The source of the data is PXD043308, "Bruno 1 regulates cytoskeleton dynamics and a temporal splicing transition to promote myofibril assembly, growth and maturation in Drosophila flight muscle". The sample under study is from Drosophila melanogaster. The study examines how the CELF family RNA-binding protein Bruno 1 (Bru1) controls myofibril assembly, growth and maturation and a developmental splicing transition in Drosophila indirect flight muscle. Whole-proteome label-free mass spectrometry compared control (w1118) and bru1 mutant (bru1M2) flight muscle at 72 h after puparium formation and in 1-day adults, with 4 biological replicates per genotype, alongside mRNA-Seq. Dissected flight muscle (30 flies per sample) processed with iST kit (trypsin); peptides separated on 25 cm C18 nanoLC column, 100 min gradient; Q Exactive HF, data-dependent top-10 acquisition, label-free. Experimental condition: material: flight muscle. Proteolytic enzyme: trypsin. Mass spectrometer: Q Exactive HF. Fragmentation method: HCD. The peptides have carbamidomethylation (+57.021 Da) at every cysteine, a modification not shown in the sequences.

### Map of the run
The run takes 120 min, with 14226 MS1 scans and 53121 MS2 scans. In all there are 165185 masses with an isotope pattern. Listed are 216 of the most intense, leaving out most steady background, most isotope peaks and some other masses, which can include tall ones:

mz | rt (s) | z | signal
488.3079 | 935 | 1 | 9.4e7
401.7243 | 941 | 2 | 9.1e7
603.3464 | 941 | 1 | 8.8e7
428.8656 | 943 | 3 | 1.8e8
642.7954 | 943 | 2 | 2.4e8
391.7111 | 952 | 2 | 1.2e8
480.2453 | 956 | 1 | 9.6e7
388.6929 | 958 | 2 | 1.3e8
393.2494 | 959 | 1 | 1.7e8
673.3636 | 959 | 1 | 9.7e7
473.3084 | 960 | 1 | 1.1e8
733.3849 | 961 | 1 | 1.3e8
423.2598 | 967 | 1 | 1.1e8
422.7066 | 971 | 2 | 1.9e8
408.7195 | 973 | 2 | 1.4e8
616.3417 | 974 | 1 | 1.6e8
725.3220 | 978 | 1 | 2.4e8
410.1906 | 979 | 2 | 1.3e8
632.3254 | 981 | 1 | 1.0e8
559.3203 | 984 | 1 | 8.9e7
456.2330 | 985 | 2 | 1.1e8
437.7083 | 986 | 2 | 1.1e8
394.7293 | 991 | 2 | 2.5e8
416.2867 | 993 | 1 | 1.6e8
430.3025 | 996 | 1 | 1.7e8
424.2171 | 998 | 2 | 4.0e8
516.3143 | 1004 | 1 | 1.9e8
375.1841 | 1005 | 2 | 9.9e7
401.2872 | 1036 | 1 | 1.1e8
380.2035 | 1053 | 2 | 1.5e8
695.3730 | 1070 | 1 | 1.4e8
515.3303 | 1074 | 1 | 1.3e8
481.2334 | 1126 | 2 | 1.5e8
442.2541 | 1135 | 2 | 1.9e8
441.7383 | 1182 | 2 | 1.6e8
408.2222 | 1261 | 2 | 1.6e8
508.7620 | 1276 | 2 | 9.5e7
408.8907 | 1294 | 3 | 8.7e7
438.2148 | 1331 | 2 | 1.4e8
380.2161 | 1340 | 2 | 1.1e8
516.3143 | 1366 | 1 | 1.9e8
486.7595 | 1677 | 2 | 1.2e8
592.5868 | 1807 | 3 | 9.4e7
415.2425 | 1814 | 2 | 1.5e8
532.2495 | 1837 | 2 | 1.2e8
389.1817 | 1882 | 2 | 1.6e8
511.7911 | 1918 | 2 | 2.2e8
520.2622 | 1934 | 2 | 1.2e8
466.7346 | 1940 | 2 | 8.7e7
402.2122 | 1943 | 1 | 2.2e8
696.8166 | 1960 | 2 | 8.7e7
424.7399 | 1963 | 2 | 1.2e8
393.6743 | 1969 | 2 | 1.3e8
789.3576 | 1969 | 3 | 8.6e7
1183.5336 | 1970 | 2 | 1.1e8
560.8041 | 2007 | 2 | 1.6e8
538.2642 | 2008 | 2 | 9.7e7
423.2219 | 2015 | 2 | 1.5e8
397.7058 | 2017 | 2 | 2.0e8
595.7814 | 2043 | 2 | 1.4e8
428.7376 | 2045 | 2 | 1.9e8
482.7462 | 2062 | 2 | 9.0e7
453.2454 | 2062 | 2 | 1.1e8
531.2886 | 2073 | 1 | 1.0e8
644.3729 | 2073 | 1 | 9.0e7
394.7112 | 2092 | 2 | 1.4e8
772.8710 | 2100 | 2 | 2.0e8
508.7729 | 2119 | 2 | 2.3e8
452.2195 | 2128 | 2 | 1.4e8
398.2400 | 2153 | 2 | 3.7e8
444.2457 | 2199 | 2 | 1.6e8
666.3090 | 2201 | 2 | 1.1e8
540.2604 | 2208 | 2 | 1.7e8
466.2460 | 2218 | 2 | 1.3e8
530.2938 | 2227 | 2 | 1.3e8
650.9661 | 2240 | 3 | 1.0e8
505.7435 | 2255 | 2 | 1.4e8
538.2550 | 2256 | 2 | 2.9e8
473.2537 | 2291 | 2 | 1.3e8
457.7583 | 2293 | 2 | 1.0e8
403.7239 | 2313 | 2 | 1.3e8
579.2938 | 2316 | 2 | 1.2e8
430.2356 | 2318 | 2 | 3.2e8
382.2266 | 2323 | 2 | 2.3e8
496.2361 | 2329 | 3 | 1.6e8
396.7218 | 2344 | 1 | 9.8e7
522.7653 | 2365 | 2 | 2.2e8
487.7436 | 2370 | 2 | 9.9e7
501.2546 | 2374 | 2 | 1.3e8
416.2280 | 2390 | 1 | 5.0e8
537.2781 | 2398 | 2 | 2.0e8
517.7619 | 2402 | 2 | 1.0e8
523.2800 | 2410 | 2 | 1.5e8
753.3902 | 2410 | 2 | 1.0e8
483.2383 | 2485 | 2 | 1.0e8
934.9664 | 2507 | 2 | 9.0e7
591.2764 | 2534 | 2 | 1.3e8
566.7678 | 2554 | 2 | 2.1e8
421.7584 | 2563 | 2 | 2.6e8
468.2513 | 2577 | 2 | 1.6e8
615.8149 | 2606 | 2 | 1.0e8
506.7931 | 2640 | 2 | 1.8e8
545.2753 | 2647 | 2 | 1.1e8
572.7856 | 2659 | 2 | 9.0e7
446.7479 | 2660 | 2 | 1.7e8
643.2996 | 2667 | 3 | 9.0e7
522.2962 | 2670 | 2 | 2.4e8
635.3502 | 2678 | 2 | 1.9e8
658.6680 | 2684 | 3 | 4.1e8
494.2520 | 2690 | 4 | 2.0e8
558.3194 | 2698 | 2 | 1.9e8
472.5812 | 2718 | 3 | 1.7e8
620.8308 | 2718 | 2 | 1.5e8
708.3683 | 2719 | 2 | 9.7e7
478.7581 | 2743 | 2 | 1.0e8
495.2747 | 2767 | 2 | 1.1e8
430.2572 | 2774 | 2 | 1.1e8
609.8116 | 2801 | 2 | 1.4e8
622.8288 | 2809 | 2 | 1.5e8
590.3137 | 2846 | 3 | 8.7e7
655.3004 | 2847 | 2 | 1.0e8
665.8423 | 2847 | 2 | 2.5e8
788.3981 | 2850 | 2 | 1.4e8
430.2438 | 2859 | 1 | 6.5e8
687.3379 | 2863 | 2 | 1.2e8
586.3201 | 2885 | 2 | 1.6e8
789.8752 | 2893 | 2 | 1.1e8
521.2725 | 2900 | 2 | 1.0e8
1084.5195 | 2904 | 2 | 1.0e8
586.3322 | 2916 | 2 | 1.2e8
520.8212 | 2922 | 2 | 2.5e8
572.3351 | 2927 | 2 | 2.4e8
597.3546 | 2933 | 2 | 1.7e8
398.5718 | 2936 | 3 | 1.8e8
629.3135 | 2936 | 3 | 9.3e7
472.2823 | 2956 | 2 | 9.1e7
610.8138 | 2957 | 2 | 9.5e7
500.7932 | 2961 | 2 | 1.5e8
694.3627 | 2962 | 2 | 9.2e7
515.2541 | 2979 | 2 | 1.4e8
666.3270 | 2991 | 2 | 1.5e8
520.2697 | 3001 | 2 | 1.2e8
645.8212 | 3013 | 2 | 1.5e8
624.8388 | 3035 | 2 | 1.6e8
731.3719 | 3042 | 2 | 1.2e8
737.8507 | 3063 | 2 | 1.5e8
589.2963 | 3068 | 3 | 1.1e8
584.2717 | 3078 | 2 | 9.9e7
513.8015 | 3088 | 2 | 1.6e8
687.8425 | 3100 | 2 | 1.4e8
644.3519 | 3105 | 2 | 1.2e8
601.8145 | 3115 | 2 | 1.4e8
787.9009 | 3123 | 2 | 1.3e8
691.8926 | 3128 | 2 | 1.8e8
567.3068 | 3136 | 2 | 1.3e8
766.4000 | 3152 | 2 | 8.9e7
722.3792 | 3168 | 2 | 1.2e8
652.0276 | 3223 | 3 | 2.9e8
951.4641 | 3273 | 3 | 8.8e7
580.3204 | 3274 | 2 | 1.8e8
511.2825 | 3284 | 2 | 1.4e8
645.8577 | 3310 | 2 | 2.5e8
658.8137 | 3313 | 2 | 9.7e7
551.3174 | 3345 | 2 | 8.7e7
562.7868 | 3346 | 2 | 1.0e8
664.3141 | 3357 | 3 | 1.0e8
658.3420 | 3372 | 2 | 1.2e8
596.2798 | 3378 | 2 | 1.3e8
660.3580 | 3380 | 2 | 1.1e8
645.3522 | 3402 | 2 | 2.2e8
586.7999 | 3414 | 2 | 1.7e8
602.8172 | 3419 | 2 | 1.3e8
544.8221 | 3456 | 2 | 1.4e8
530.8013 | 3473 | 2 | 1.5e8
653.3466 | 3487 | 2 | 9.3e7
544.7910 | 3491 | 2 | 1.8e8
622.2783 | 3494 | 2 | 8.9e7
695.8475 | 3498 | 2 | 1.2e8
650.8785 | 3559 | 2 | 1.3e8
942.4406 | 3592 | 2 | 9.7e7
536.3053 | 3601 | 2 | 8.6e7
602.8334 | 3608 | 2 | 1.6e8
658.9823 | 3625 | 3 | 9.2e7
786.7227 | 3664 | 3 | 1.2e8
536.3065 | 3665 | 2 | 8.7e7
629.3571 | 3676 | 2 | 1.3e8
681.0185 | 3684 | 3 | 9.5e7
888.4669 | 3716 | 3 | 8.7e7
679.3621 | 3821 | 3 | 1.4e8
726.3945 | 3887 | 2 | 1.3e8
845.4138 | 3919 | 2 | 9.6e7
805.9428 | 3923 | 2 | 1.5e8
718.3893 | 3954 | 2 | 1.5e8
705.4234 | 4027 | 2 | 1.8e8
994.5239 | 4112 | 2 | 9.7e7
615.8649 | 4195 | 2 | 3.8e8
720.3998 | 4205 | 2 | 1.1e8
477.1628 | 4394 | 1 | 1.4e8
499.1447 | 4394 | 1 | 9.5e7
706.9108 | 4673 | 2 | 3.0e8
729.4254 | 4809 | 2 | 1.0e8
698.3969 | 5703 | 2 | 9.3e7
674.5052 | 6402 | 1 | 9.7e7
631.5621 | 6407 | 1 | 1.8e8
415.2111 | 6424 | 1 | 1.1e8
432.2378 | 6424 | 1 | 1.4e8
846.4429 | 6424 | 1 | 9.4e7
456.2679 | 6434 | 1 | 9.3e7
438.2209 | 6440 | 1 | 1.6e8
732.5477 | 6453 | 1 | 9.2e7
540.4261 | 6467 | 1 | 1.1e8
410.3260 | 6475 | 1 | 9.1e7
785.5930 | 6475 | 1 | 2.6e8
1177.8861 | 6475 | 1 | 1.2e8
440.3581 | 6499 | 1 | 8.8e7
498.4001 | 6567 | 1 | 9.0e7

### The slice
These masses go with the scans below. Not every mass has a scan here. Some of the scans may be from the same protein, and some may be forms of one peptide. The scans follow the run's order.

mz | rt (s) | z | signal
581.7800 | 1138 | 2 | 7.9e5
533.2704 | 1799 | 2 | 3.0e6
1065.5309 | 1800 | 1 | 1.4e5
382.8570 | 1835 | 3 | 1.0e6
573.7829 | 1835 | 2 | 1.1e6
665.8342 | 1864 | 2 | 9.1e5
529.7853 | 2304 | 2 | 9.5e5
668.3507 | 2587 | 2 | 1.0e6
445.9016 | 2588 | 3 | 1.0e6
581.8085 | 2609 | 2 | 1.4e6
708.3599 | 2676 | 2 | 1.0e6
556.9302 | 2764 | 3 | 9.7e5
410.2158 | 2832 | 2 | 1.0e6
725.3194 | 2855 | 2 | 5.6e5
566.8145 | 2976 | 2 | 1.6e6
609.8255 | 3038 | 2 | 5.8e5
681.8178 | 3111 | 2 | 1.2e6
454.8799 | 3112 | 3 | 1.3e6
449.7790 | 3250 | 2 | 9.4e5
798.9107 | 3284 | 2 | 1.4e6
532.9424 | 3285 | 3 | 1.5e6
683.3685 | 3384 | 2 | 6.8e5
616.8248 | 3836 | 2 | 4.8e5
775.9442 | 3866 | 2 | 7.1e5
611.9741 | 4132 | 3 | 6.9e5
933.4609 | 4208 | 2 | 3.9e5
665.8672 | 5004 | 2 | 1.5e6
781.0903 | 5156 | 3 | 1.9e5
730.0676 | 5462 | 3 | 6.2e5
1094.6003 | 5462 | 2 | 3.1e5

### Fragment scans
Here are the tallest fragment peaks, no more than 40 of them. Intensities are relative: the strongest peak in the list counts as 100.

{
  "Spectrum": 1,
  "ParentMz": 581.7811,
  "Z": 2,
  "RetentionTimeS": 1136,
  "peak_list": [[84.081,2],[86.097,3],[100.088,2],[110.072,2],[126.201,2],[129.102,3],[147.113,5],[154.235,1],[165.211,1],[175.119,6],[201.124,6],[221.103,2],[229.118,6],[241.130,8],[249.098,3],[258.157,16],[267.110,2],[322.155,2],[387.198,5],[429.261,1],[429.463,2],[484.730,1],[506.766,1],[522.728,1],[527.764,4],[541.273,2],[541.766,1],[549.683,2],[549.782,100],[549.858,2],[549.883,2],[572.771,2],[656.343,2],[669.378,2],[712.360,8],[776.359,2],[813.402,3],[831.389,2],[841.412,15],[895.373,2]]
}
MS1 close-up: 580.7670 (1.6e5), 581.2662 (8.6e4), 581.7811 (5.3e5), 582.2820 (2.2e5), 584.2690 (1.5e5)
Peak annotations:
175.119,y1
322.155,y2
776.359,y6
258.157,b2
387.198,b3
712.360,b6
841.412,b7
241.130,b2-NH3
549.782,precursor-CH4SO²⁺
572.771,precursor-H2O²⁺
Proposed peptide: TREPVEEM(+15.99)R (confidence 99%)
Protein: RH72958p (Dmel\CG2076, Q9VZ34)

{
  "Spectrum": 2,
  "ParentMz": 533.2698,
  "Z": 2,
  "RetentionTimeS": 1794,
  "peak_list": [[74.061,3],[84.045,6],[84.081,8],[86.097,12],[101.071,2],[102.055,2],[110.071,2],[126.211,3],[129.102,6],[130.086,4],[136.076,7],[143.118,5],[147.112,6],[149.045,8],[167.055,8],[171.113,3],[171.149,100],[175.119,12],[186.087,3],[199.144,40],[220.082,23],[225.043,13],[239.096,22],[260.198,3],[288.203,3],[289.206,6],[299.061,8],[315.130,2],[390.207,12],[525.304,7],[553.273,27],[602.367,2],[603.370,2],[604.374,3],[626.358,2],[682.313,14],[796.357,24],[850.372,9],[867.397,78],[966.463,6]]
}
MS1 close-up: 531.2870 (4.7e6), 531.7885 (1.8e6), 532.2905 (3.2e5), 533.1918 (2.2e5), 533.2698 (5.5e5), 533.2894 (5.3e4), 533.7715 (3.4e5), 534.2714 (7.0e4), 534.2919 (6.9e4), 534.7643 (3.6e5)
Peak annotations:
175.119,y1
390.207,y3
553.273,y4
682.313,y5
796.357,y6
867.397,y7
966.463,y8
199.144,b2
850.372,y7-NH3
171.149,a2
143.118,VA-CO internal
171.113,VA internal
186.087,AN internal
315.130,ANE internal
84.045,Imm-E-H2O
101.071,Imm-Q
102.055,Imm-E
136.076,Imm-Y
Proposed peptide: VVANEYSQR (confidence 99%)
Protein: Microtubule-associated protein Jupiter (Jupiter, Q9I7K0)

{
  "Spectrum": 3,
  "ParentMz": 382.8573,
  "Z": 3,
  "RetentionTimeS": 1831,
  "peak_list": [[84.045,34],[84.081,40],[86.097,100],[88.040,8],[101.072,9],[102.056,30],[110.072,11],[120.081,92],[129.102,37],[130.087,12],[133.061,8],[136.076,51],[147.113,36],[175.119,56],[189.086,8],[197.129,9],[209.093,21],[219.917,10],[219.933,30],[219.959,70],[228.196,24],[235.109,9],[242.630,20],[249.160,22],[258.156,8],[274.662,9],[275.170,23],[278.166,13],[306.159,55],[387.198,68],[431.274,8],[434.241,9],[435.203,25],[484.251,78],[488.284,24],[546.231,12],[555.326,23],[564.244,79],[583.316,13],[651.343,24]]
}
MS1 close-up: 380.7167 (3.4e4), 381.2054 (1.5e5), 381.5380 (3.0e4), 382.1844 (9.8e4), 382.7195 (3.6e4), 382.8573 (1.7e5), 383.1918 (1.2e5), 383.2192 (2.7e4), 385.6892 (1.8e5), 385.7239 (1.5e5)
Compared with scan 1, this peptide measures about 16.00 Da lighter. Recurring here: scan 1's b2, b3 and y1. Shifted by that mass: scan 1's y2 to 306.159.
Peak annotations:
175.119,y1
306.159,y2
435.203,y3
564.244,y4
258.156,b2
387.198,b3
484.251,b4
242.630,b4²⁺
583.316,b5
546.231,y4-H2O
555.326,a5
84.045,Imm-E-H2O
102.056,Imm-E
Proposed peptide: TREPVEEMR (confidence 99%)
Protein: RH72958p (Dmel\CG2076, Q9VZ34)

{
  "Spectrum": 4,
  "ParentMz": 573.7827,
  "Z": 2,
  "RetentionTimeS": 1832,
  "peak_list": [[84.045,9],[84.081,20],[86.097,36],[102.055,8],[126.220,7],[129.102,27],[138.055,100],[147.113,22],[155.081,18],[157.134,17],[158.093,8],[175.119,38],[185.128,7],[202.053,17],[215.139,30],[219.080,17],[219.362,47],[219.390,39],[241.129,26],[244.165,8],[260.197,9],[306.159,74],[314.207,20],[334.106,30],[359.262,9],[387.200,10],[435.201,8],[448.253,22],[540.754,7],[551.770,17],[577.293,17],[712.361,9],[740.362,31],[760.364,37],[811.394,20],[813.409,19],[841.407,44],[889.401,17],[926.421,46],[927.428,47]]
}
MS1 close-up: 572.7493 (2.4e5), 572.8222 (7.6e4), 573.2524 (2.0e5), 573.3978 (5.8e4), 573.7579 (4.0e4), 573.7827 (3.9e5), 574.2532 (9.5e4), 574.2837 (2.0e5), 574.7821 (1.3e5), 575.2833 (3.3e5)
The same neutral mass as scan 3, in a different charge state and at about the same time. Shared peaks include scan 3's b3, y1, y2 and y3.
Peak annotations:
175.119,y1
306.159,y2
435.201,y3
760.364,y6
889.401,y7
387.200,b3
712.361,b6
841.407,b7
158.093,y1-NH3
241.129,b2-NH3
813.409,a7
84.045,Imm-E-H2O
102.055,Imm-E
Proposed peptide: TREPVEEMR (confidence 99%)
Protein: RH72958p (Dmel\CG2076, Q9VZ34)
Further peaks fit a co-eluting peptide: AM(+15.99)DAYETATR (2+, m/z 572.75): b2 219.080, b3 334.106, y4 448.253, y5 577.293, y6 740.362, y7 811.394, y8 926.421

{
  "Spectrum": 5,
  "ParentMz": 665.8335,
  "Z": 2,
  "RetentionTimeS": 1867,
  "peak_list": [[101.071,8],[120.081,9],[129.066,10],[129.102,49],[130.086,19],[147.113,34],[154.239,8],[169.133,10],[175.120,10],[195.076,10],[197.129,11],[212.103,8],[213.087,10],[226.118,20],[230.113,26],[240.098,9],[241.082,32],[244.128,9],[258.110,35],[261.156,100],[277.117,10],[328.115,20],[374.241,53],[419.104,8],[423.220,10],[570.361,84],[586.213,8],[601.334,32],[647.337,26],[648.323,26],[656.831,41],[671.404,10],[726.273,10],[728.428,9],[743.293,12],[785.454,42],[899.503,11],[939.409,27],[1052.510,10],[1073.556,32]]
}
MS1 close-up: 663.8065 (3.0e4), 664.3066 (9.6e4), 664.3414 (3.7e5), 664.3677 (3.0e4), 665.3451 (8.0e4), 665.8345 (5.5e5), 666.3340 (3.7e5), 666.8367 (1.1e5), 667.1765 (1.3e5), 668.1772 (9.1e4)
Peak annotations:
147.113,y1
261.156,y2
374.241,y3
570.361,y5
671.404,y6
728.428,y7
785.454,y8
899.503,y9
1073.556,y11
258.110,b2
129.102,y1-H2O
130.086,y1-NH3
244.128,y2-NH3
240.098,b2-H2O
241.082,b2-NH3
328.115,b3-NH3
586.213,b6-NH3
743.293,b8-H2O
939.409,b10-H2O
1052.510,b11-H2O
101.071,a1
230.113,a2
656.831,precursor-H2O²⁺
169.133,PV-CO internal
197.129,PV internal
Proposed peptide: QESSNGGTPVINK (confidence 99%)
Protein: Microtubule-associated protein Jupiter (Jupiter, Q9I7K0)

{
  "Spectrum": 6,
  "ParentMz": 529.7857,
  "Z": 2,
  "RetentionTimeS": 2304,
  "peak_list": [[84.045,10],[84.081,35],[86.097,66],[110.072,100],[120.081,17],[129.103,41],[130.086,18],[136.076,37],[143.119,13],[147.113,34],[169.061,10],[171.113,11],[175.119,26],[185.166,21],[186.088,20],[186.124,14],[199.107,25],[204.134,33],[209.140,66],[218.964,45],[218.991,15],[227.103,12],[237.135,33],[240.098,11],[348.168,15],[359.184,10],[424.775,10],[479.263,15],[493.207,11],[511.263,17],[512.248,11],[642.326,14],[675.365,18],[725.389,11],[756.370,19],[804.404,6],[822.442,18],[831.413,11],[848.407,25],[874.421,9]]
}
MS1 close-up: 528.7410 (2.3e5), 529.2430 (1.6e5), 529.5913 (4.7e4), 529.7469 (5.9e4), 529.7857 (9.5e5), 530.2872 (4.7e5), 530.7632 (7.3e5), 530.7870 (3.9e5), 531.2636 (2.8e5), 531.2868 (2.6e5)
Peak annotations:
147.113,y1
204.134,y2
822.442,y7
237.135,b2
479.263,b4
642.326,b5
756.370,b6
129.103,y1-H2O
130.086,y1-NH3
186.124,y2-H2O
348.168,b3-H2O
209.140,a2
84.045,Imm-E-H2O
84.081,Imm-K-NH3
86.097,Imm-L/I
110.072,Imm-H
136.076,Imm-Y
Proposed peptide: HVELYNVGK (confidence 99%)
Protein: Microtubule-associated protein Jupiter (Jupiter, Q9I7K0)

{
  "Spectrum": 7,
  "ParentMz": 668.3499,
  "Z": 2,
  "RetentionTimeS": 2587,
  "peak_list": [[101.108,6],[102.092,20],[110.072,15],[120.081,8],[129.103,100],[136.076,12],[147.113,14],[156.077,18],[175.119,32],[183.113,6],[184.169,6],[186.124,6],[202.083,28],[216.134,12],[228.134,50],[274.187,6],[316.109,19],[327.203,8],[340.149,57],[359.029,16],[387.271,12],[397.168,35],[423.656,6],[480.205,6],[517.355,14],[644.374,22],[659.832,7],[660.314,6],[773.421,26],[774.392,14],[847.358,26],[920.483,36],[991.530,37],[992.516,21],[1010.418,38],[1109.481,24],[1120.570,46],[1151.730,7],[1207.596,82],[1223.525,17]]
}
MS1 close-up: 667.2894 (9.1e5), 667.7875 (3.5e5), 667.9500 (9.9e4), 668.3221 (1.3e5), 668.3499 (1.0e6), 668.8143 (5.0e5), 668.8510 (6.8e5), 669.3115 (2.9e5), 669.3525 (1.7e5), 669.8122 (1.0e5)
Peak annotations:
175.119,y1
274.187,y2
387.271,y3
644.374,y5
773.421,y6
920.483,y7
991.530,y8
1120.570,y9
1207.596,y10
216.134,b2
101.108,a1
659.832,precursor-NH3²⁺
120.081,Imm-F
Proposed peptide: KSEAFEQEIVR (confidence 99%)
Protein: Alanine--tRNA ligase, cytoplasmic (AlaRS, Q9VLM8)

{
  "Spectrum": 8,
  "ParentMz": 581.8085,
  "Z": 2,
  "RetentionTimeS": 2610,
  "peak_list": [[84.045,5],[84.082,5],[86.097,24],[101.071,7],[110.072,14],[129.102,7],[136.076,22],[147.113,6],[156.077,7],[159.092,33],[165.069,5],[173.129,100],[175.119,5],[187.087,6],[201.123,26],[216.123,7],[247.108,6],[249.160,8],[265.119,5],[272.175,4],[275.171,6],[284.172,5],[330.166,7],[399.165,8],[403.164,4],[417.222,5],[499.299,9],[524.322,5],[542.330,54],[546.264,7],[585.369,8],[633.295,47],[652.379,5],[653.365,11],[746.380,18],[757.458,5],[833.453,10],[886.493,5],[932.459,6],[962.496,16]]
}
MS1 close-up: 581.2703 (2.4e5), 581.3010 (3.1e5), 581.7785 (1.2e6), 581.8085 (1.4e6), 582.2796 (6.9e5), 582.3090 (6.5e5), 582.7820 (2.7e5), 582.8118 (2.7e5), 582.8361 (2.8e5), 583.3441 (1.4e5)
Peak annotations:
147.113,y1
275.171,y3
542.330,y6
833.453,y8
962.496,y9
201.123,b2
330.166,b3
129.102,y1-H2O
653.365,y7-NH3
173.129,a2
84.045,Imm-E-H2O
84.082,Imm-K-NH3
86.097,Imm-L/I
101.071,Imm-Q
136.076,Imm-Y
Proposed peptide: SIEYQPGLGAK (confidence 99%)
Protein: RH72958p (Dmel\CG2076, Q9VZ34)

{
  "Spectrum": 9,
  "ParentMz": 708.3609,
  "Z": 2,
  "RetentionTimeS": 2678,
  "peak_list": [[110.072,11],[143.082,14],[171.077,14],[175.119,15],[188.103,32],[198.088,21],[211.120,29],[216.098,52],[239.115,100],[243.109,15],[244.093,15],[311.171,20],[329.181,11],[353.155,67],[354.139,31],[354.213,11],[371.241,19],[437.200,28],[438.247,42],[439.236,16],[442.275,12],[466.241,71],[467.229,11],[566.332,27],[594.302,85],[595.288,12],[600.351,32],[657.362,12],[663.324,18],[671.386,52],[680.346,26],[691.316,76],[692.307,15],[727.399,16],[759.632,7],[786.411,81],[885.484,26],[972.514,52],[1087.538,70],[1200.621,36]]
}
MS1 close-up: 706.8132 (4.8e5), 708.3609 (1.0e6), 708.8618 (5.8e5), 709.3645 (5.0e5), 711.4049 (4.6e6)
Peak annotations:
175.119,y1
371.241,y3
442.275,y4
600.351,y6
671.386,y7
786.411,y8
885.484,y9
972.514,y10
1087.538,y11
1200.621,y12
216.098,b2
329.181,b3
354.213,y3-NH3
198.088,b2-H2O
311.171,b3-H2O
188.103,a2
244.093,DAG internal
Proposed peptide: NTLDSVDAGTAPVR (confidence 99%)
Protein: EG:34F3.10 protein (EG:34F3.10, Q9XZT0)

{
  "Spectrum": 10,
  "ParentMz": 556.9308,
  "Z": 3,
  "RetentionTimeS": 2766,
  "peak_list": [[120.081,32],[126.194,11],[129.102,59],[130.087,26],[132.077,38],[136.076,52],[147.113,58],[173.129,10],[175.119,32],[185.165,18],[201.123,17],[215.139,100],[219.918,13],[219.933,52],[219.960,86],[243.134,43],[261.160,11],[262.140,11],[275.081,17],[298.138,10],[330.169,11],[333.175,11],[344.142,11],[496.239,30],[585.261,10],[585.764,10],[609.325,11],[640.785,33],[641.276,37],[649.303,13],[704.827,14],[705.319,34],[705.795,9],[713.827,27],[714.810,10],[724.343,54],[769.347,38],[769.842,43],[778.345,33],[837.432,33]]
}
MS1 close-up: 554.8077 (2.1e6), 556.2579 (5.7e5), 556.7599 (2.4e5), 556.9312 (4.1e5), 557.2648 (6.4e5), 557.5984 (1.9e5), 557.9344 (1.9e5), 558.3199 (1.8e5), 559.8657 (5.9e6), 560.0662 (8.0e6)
Peak annotations: no ion series assigned
Proposed peptide: no peptide assigned

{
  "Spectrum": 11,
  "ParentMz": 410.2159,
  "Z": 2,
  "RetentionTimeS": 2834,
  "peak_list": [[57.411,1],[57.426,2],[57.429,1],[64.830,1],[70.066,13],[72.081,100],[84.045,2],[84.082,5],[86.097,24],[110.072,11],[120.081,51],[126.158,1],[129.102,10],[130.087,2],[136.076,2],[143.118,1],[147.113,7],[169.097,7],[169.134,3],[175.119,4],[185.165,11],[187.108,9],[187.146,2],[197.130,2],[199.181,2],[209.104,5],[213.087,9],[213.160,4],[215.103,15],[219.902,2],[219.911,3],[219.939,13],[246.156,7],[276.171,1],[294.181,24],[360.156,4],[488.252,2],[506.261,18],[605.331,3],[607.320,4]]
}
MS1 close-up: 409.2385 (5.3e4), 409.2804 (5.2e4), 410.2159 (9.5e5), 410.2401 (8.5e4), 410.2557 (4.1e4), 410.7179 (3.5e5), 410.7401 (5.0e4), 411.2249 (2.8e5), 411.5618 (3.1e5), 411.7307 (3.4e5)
Peak annotations:
147.113,y1
294.181,y2
506.261,y4
605.331,y5
215.103,b2
129.102,y1-H2O
130.087,y1-NH3
276.171,y2-H2O
488.252,y4-H2O
187.108,a2
169.134,VP-CO internal
197.130,VP internal
213.087,PD internal
360.156,PDF internal
70.066,Imm-P
72.081,Imm-V
84.082,Imm-K-NH3
120.081,Imm-F
Proposed peptide: VDVPDFK (confidence 95%)
Protein: Integral membrane protein 2 (Dmel\CG3662, Q9VPT9)

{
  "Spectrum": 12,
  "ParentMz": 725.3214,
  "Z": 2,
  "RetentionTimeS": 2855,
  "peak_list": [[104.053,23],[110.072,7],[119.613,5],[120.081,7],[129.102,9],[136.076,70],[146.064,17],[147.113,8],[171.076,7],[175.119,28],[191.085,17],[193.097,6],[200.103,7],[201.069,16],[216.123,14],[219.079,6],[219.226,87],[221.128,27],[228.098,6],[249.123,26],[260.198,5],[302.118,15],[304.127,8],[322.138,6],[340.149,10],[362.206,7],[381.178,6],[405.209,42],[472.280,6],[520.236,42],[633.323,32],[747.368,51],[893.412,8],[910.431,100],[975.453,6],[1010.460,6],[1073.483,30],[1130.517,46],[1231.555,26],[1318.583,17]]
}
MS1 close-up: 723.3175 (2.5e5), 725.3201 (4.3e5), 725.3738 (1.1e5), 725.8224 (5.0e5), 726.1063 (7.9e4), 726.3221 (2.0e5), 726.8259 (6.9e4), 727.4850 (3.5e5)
Peak annotations:
175.119,y1
405.209,y3
520.236,y4
633.323,y5
747.368,y6
910.431,y7
1073.483,y8
1130.517,y9
1231.555,y10
1318.583,y11
219.079,b2
893.412,y7-NH3
201.069,b2-H2O
302.118,b3-H2O
191.085,a2
304.127,TGY-H2O internal
322.138,TGY internal
104.053,Imm-M
136.076,Imm-Y
Proposed peptide: MSTGYYNIDTER (confidence 99%)
Protein: Integral membrane protein 2 (Dmel\CG3662, Q9VPT9)

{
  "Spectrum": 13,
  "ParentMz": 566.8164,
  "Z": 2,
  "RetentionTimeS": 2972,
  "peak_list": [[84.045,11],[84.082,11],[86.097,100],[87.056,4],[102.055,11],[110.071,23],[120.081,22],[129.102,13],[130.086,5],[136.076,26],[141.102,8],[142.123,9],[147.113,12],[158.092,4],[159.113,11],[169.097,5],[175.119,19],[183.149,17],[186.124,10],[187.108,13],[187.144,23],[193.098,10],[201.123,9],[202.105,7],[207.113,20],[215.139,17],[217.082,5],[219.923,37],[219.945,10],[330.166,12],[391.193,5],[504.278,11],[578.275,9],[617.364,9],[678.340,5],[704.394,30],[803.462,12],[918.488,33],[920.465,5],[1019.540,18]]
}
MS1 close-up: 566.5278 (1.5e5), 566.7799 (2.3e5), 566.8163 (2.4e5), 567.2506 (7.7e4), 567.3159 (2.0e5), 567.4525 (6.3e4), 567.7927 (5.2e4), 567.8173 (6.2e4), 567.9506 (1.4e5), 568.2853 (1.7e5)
Peak annotations:
175.119,y1
391.193,y3
504.278,y4
617.364,y5
704.394,y6
803.462,y7
918.488,y8
1019.540,y9
215.139,b2
330.166,b3
158.092,y1-NH3
187.144,a2
159.113,VS-CO internal
169.097,VS-H2O internal
187.108,VS internal
201.123,SL internal
217.082,TD internal
84.045,Imm-E-H2O
86.097,Imm-L/I
102.055,Imm-E
Proposed peptide: ITDVSLISER (confidence 99%)
Protein: Integral membrane protein 2 (Dmel\CG3662, Q9VPT9)

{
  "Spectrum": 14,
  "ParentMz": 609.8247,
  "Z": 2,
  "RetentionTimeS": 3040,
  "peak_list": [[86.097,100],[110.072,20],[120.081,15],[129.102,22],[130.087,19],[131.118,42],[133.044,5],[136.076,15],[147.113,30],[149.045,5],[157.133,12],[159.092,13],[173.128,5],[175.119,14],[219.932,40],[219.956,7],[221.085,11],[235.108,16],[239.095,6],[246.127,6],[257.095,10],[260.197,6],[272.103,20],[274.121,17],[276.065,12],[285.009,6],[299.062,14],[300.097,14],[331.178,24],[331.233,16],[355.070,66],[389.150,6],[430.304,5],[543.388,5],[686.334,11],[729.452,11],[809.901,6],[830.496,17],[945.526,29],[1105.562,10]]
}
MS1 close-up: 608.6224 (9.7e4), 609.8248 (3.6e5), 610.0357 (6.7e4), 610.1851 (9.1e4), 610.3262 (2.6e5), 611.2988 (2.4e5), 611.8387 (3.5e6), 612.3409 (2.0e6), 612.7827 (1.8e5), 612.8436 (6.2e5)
Peak annotations:
147.113,y1
260.197,y2
331.233,y3
430.304,y4
543.388,y5
729.452,y7
830.496,y8
945.526,y9
1105.562,y10
274.121,b2
389.150,b3
129.102,y1-H2O
130.087,y1-NH3
246.127,a2
86.097,Imm-L/I
133.044,Imm-C(cam)
Proposed peptide: LCDTGELVAIK (confidence 99%)
Protein: Protein kinase shaggy (sgg, P18431)

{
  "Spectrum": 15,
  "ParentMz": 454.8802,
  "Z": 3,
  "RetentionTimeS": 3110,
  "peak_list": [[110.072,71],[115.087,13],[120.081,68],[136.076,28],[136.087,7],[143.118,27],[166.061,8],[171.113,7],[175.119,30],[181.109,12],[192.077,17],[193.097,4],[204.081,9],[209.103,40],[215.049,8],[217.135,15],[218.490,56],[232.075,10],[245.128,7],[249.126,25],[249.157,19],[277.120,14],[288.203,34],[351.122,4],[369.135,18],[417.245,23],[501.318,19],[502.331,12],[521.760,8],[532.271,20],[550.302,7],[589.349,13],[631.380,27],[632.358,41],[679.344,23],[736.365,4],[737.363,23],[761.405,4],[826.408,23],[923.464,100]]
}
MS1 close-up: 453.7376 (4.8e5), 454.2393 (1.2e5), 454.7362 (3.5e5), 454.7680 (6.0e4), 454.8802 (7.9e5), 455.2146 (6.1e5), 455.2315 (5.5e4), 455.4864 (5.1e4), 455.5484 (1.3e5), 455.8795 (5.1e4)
Peak annotations:
175.119,y1
288.203,y2
417.245,y3
532.271,y4
679.344,y5
826.408,y6
923.464,y7
232.075,b2
521.760,y8-H2O²⁺
204.081,a2
181.109,AH-CO internal
209.103,AH internal
217.135,PF-CO internal
245.128,PF internal
369.135,CAH internal
110.072,Imm-H
120.081,Imm-F
Proposed peptide: ACAHPFFDELR (confidence 99%)
Protein: Protein kinase shaggy (sgg, P18431)

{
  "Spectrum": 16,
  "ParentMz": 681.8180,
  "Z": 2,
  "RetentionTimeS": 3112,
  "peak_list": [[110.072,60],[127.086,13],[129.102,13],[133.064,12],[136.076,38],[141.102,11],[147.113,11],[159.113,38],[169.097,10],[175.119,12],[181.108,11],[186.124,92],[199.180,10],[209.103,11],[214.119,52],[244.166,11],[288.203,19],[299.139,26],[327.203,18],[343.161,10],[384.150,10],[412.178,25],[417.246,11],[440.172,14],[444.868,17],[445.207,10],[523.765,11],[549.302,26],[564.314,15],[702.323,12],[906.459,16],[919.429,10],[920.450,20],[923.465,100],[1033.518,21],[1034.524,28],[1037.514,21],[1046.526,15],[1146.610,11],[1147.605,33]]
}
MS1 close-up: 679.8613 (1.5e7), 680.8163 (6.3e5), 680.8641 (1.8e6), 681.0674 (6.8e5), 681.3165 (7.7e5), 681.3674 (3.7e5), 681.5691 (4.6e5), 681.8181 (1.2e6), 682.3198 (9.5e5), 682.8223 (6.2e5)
The same neutral mass as scan 15, in a different charge state and at about the same time. Recurring here: scan 15's y1, y2, y3 and y7.
Peak annotations:
175.119,y1
288.203,y2
417.246,y3
923.465,y7
440.172,b4
412.178,a4
110.072,Imm-H
Proposed peptide: ACAHPFFDELR (confidence 90%)
Protein: Protein kinase shaggy (sgg, P18431)

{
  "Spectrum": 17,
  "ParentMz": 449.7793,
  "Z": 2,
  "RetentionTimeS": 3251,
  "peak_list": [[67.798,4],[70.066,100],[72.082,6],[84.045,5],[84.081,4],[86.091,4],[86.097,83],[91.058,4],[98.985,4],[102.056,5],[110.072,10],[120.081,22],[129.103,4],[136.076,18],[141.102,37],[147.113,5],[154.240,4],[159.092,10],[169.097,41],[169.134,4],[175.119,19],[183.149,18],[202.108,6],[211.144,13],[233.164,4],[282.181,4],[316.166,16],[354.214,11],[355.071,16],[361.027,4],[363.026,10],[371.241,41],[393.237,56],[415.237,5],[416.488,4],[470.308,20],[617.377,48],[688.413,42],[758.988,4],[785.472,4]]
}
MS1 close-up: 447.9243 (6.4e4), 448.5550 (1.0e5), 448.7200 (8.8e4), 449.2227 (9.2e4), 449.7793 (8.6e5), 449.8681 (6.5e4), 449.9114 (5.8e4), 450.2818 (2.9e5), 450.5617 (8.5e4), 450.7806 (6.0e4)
Peak annotations:
175.119,y1
371.241,y3
470.308,y4
617.377,y5
688.413,y6
785.472,y7
393.237,y7²⁺
211.144,b2
282.181,b3
354.214,y3-NH3
183.149,a2
141.102,PA-CO internal
169.097,PA internal
316.166,PAF internal
415.237,PAFV internal
70.066,Imm-P
72.082,Imm-V
86.097,Imm-L/I
120.081,Imm-F
Proposed peptide: LPAFVPVR (confidence 99%)
Protein: EG:34F3.10 protein (EG:34F3.10, Q9XZT0)

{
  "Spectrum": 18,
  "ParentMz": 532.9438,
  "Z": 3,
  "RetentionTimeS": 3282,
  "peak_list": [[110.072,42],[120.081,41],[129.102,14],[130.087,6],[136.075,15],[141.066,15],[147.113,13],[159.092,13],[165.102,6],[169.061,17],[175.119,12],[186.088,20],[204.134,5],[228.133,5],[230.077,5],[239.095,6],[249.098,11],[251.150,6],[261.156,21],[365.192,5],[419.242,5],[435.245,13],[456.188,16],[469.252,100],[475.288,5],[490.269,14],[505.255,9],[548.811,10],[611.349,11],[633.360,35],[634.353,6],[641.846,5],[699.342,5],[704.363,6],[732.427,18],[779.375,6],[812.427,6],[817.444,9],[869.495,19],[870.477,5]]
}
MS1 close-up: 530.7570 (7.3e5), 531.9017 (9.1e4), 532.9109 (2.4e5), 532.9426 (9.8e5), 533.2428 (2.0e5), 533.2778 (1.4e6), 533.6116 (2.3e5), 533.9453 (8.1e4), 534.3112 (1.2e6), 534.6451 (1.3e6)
Peak annotations:
147.113,y1
204.134,y2
261.156,y3
475.288,y5
633.360,y7
732.427,y8
869.495,y9
435.245,y9²⁺
548.811,y11²⁺
641.846,y12²⁺
186.088,b2
129.102,y1-H2O
130.087,y1-NH3
490.269,y10-H2O²⁺
169.061,b2-NH3
228.133,VQ internal
365.192,VQH internal
110.072,Imm-H
159.092,Imm-W
Proposed peptide: ANEWVQHVSATLGGK (confidence 99%)
Protein: Alanine--tRNA ligase, cytoplasmic (AlaRS, Q9VLM8)

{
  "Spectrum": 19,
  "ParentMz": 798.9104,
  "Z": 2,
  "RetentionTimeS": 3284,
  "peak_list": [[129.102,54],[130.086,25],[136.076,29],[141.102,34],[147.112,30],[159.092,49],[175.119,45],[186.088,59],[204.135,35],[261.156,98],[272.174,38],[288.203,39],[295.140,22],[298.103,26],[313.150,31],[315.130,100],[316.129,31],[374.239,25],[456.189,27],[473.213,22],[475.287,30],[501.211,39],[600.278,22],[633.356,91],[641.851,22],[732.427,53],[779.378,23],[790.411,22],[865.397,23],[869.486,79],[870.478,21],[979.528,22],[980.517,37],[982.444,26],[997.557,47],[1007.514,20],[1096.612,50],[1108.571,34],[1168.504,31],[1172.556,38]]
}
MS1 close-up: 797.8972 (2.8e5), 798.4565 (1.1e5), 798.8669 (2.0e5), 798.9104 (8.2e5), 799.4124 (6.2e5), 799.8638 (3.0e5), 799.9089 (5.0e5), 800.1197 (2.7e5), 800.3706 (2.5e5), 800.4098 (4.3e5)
The same neutral mass as scan 18, in a different charge state and at about the same time. The peaks in common include scan 18's y1, y2, y3, y5, y7, y8, y9 and y12²⁺.
Peak annotations:
147.112,y1
204.135,y2
261.156,y3
374.239,y4
475.287,y5
633.356,y7
732.427,y8
869.486,y9
1096.612,y11
641.851,y12²⁺
186.088,b2
315.130,b3
501.211,b4
600.278,b5
865.397,b7
129.102,y1-H2O
130.086,y1-NH3
979.528,y10-H2O
980.517,y10-NH3
298.103,b3-NH3
473.213,a4
316.129,EW internal
159.092,Imm-W
Proposed peptide: ANEWVQHVSATLGGK (confidence 99%)
Protein: Alanine--tRNA ligase, cytoplasmic (AlaRS, Q9VLM8)

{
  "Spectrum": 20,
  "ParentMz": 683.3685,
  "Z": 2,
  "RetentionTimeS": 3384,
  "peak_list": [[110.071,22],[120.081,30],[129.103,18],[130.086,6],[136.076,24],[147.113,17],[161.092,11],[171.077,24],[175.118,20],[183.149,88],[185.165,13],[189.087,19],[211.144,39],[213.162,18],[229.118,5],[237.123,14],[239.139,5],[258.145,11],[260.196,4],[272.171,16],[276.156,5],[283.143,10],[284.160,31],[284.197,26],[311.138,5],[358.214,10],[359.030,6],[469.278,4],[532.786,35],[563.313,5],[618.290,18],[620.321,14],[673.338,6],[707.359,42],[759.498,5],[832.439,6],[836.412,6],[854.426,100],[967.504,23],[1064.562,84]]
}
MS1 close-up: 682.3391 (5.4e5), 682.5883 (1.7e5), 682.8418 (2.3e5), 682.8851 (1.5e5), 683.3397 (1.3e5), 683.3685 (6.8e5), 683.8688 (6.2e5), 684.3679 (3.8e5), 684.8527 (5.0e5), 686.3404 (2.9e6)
Peak annotations: no ion series assigned
Proposed peptide: no confident match

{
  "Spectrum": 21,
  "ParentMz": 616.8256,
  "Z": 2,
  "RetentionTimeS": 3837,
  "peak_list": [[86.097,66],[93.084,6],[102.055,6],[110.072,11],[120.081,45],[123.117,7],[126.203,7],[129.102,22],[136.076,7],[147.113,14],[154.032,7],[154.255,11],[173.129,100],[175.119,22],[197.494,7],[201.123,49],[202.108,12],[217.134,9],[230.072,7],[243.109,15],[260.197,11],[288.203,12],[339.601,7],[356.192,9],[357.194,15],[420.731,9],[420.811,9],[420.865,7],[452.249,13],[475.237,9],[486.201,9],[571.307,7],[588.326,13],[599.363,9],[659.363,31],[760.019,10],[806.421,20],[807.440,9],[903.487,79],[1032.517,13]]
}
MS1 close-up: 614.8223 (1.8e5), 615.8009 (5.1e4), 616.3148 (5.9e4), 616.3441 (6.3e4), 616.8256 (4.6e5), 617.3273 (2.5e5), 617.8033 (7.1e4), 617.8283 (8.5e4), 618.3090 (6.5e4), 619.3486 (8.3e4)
Peak annotations:
175.119,y1
475.237,y3
588.326,y4
659.363,y5
806.421,y6
903.487,y7
452.249,y7²⁺
1032.517,y8
201.123,b2
571.307,y4-NH3
173.129,a2
86.097,Imm-L/I
102.055,Imm-E
120.081,Imm-F
Proposed peptide: TVEPFALNWR (confidence 99%)
Protein: Integral membrane protein 2 (Dmel\CG3662, Q9VPT9)

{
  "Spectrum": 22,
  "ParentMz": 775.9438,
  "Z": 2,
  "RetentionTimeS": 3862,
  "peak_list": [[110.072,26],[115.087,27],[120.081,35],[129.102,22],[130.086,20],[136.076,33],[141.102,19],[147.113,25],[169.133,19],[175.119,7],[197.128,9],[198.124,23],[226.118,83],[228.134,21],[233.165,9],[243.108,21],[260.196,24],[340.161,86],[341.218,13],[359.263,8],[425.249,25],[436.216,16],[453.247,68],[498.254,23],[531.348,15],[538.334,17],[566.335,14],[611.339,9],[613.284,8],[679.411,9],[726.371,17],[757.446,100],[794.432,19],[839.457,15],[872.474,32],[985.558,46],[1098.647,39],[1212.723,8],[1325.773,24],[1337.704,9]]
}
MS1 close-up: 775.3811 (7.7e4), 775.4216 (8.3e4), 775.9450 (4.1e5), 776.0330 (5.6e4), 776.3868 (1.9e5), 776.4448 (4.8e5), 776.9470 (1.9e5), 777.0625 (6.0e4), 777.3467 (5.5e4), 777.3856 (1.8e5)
Peak annotations:
147.113,y1
260.196,y2
359.263,y3
531.348,y5
757.446,y7
872.474,y8
985.558,y9
1098.647,y10
1325.773,y12
226.118,b2
340.161,b3
453.247,b4
566.335,b5
679.411,b6
794.432,b7
129.102,y1-H2O
130.086,y1-NH3
436.216,b4-NH3
198.124,a2
425.249,a4
538.334,a5
228.134,NL internal
243.108,QN internal
341.218,NLL internal
498.254,PETAV internal
611.339,PETAVL internal
Proposed peptide: PQNLLLDPETAVLK (confidence 99%)
Protein: Protein kinase shaggy (sgg, P18431)

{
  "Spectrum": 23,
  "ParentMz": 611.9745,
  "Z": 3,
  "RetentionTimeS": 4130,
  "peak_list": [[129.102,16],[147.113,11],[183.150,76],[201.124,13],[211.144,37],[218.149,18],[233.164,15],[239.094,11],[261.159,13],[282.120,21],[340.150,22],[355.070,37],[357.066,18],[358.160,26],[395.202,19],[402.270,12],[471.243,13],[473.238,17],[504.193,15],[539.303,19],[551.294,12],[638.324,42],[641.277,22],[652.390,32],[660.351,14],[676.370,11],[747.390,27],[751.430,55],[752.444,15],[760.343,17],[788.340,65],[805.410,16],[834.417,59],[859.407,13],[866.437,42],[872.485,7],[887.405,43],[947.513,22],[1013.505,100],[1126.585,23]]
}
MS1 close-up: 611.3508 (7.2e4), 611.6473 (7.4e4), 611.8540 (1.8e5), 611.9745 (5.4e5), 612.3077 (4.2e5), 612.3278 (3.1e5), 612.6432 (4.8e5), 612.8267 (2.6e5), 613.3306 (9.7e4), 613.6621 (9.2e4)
Peak annotations:
147.113,y1
218.149,y2
402.270,y4
660.351,y6
747.390,y7
834.417,y8
947.513,y9
282.120,b3
395.202,b4
641.277,b6
788.340,b7
887.405,b8
129.102,y1-H2O
201.124,y2-NH3
760.343,a7
859.407,a8
Proposed peptide: SGHIMDFVISSEEAIAK (confidence 99%)
Protein: Alanine--tRNA ligase, cytoplasmic (AlaRS, Q9VLM8)

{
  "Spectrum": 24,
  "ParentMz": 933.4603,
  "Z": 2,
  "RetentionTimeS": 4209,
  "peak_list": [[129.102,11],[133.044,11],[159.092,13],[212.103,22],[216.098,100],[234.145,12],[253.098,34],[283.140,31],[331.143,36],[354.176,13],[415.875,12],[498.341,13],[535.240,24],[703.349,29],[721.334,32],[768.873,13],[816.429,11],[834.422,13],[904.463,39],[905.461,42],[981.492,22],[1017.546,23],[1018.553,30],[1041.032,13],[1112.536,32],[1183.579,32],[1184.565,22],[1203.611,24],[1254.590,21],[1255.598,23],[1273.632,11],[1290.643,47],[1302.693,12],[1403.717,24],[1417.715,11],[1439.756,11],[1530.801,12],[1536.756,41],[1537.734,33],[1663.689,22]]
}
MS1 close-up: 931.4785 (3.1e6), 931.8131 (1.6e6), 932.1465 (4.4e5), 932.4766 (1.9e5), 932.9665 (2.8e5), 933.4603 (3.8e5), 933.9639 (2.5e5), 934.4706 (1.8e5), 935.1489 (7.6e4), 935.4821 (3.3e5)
Peak annotations:
234.145,y2
535.240,y5
721.334,y7
834.422,y8
981.492,y9
1112.536,y10
1183.579,y11
1254.590,y12
1537.734,y15
216.098,b2
129.102,y1-H2O
1255.598,y12 iso1
Proposed peptide: SQLPDAAAMFLSVDADSK (confidence 90%)
Protein: Alanine--tRNA ligase, cytoplasmic (AlaRS, Q9VLM8)
Further peaks fit a co-eluting peptide: AVCMLSNTTAIAEAWAR (2+, m/z 932.96): b3 331.143, y6 703.349, y11 1203.611, y12 1290.643

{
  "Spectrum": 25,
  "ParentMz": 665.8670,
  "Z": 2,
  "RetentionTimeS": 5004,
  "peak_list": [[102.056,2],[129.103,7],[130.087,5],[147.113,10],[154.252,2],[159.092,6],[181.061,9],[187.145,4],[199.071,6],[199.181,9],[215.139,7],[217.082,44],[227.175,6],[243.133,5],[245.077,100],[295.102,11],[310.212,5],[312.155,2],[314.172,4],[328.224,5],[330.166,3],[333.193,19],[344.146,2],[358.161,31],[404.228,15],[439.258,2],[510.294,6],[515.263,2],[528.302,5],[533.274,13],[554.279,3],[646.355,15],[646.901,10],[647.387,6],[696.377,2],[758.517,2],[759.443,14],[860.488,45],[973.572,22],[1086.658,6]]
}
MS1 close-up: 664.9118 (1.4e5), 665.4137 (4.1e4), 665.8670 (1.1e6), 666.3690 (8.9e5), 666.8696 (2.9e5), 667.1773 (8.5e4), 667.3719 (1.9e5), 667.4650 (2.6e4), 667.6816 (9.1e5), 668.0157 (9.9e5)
Peak annotations:
147.113,y1
333.193,y2
404.228,y3
533.274,y4
646.355,y5
759.443,y6
860.488,y7
973.572,y8
1086.658,y9
245.077,b2
358.161,b3
129.103,y1-H2O
130.087,y1-NH3
515.263,y4-H2O
554.279,b5-H2O
217.082,a2
330.166,a3
187.145,LT-CO internal
199.181,LL-CO internal
215.139,LT internal
227.175,LL internal
243.133,EL internal
310.212,LLT-H2O internal
314.172,LEA internal
328.224,LLT internal
102.056,Imm-E
159.092,Imm-W
Proposed peptide: DELLTLLEAWK (confidence 99%)
Protein: EG:34F3.10 protein (EG:34F3.10, Q9XZT0)

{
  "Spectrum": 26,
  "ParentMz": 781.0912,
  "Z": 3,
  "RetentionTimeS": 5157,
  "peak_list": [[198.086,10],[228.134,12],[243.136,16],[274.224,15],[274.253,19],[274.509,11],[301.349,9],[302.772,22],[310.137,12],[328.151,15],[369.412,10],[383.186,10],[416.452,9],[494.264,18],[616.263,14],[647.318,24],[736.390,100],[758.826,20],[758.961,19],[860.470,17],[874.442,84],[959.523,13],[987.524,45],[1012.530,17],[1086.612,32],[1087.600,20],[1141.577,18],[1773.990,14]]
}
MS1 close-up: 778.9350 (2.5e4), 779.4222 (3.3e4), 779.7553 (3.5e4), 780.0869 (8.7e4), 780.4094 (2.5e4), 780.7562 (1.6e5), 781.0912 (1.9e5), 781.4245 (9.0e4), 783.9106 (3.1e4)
Peak annotations:
736.390,y6
1012.530,y8
1141.577,y9
647.318,b5
874.442,b7
987.524,b8
494.264,b8²⁺
1086.612,b9
228.134,LN internal
243.136,LE internal
310.137,PET-H2O internal
328.151,PET internal
Proposed peptide: RDEVFLNLVLEYIPETVYK picked at isotope +1 (confidence 90%)
Protein: Protein kinase shaggy (sgg, P18431)

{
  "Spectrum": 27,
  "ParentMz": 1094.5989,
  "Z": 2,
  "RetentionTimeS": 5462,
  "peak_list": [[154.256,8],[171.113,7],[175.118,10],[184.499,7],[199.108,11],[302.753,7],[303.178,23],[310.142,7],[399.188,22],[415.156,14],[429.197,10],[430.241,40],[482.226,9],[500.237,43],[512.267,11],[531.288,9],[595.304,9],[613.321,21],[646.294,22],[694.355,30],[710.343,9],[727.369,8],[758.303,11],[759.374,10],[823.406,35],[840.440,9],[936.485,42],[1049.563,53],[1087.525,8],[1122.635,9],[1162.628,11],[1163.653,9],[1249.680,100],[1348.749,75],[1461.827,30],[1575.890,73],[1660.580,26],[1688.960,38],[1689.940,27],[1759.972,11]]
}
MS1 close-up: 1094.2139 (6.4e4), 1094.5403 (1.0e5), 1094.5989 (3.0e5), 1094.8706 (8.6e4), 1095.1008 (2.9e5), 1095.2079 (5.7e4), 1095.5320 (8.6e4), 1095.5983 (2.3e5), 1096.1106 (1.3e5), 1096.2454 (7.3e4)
Peak annotations:
175.118,y1
430.241,y4
531.288,y5
694.355,y6
823.406,y7
936.485,y8
1049.563,y9
1162.628,y10
1249.680,y11
1348.749,y12
1461.827,y13
1575.890,y14
1688.960,y15
1759.972,y16
199.108,b2
429.197,b4
500.237,b5
613.321,b6
727.369,b7
840.440,b8
482.226,b5-H2O
595.304,b6-H2O
710.343,b7-NH3
171.113,a2
399.188,PTEA internal
Proposed peptide: TPTEAINLVSLLLEYTPSAR (confidence 99%)
Protein: Protein kinase shaggy (sgg, P18431)

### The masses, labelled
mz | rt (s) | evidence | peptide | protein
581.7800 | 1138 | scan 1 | TREPVEEM(+15.99)R | RH72958p (Q9VZ34)
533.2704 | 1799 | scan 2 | VVANEYSQR | Jupiter
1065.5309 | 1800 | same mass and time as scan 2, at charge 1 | VVANEYSQR | Jupiter
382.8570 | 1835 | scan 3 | TREPVEEMR | RH72958p (Q9VZ34)
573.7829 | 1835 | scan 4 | TREPVEEMR | RH72958p (Q9VZ34)
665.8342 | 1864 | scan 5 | QESSNGGTPVINK | Jupiter
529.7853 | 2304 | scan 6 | HVELYNVGK | Jupiter
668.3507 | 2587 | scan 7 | KSEAFEQEIVR | AlaRS
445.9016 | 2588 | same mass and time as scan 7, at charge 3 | KSEAFEQEIVR | AlaRS
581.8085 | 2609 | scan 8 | SIEYQPGLGAK | RH72958p (Q9VZ34)
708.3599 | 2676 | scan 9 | NTLDSVDAGTAPVR | EG:34F3.10
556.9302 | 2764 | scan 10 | unknown | -
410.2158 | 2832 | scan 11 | VDVPDFK | Integral membrane protein 2 (Q9VPT9)
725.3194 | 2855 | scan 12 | MSTGYYNIDTER | Integral membrane protein 2 (Q9VPT9)
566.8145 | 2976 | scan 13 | ITDVSLISER | Integral membrane protein 2 (Q9VPT9)
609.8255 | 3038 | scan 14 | LCDTGELVAIK | sgg
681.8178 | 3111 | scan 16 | ACAHPFFDELR | sgg
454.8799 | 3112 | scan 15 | ACAHPFFDELR | sgg
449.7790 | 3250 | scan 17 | LPAFVPVR | EG:34F3.10
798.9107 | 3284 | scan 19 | ANEWVQHVSATLGGK | AlaRS
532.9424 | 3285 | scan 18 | ANEWVQHVSATLGGK | AlaRS
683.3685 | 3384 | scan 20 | unknown | -
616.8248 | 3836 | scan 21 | TVEPFALNWR | Integral membrane protein 2 (Q9VPT9)
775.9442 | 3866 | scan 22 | PQNLLLDPETAVLK | sgg
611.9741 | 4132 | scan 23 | SGHIMDFVISSEEAIAK | AlaRS
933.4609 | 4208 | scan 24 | SQLPDAAAMFLSVDADSK | AlaRS
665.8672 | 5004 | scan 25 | DELLTLLEAWK | EG:34F3.10
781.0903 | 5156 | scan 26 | RDEVFLNLVLEYIPETVYK picked at isotope +1 | sgg
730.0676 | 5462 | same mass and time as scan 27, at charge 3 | TPTEAINLVSLLLEYTPSAR | sgg
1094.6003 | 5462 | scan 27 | TPTEAINLVSLLLEYTPSAR | sgg

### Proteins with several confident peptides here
- Scans 1, 3, 4 and 8: 2 peptides of RH72958p (Dmel\CG2076, Q9VZ34). These scans cover residues 50-58 and 176-186 of its 341 residues.
- Scans 2, 5 and 6: 3 peptides of Microtubule-associated protein Jupiter (Jupiter, Q9I7K0). These scans cover residues 9-17 and 174-195 of its 208 residues.
- Scans 7, 18, 19, 23 and 24: 4 peptides of Alanine--tRNA ligase, cytoplasmic (AlaRS, Q9VLM8). These scans cover residues 731-747, 766-776, 882-899 and 918-932 of its 966 residues.
- Scans 9, 17 and 25: 3 peptides of EG:34F3.10 protein (EG:34F3.10, Q9XZT0). These scans cover residues 137-147, 209-216 and 289-302 of its 359 residues.
- Scans 11, 12, 13 and 21: 4 peptides of Integral membrane protein 2 (Dmel\CG3662, Q9VPT9). These scans cover residues 119-128, 167-173, 222-233 and 245-254 of its 319 residues.
- Scans 14, 15, 16, 22, 26 and 27: 5 peptides of Protein kinase shaggy (sgg, P18431). These scans cover residues 73-83, 121-139, 182-195, 307-326 and 332-342 of its 514 residues.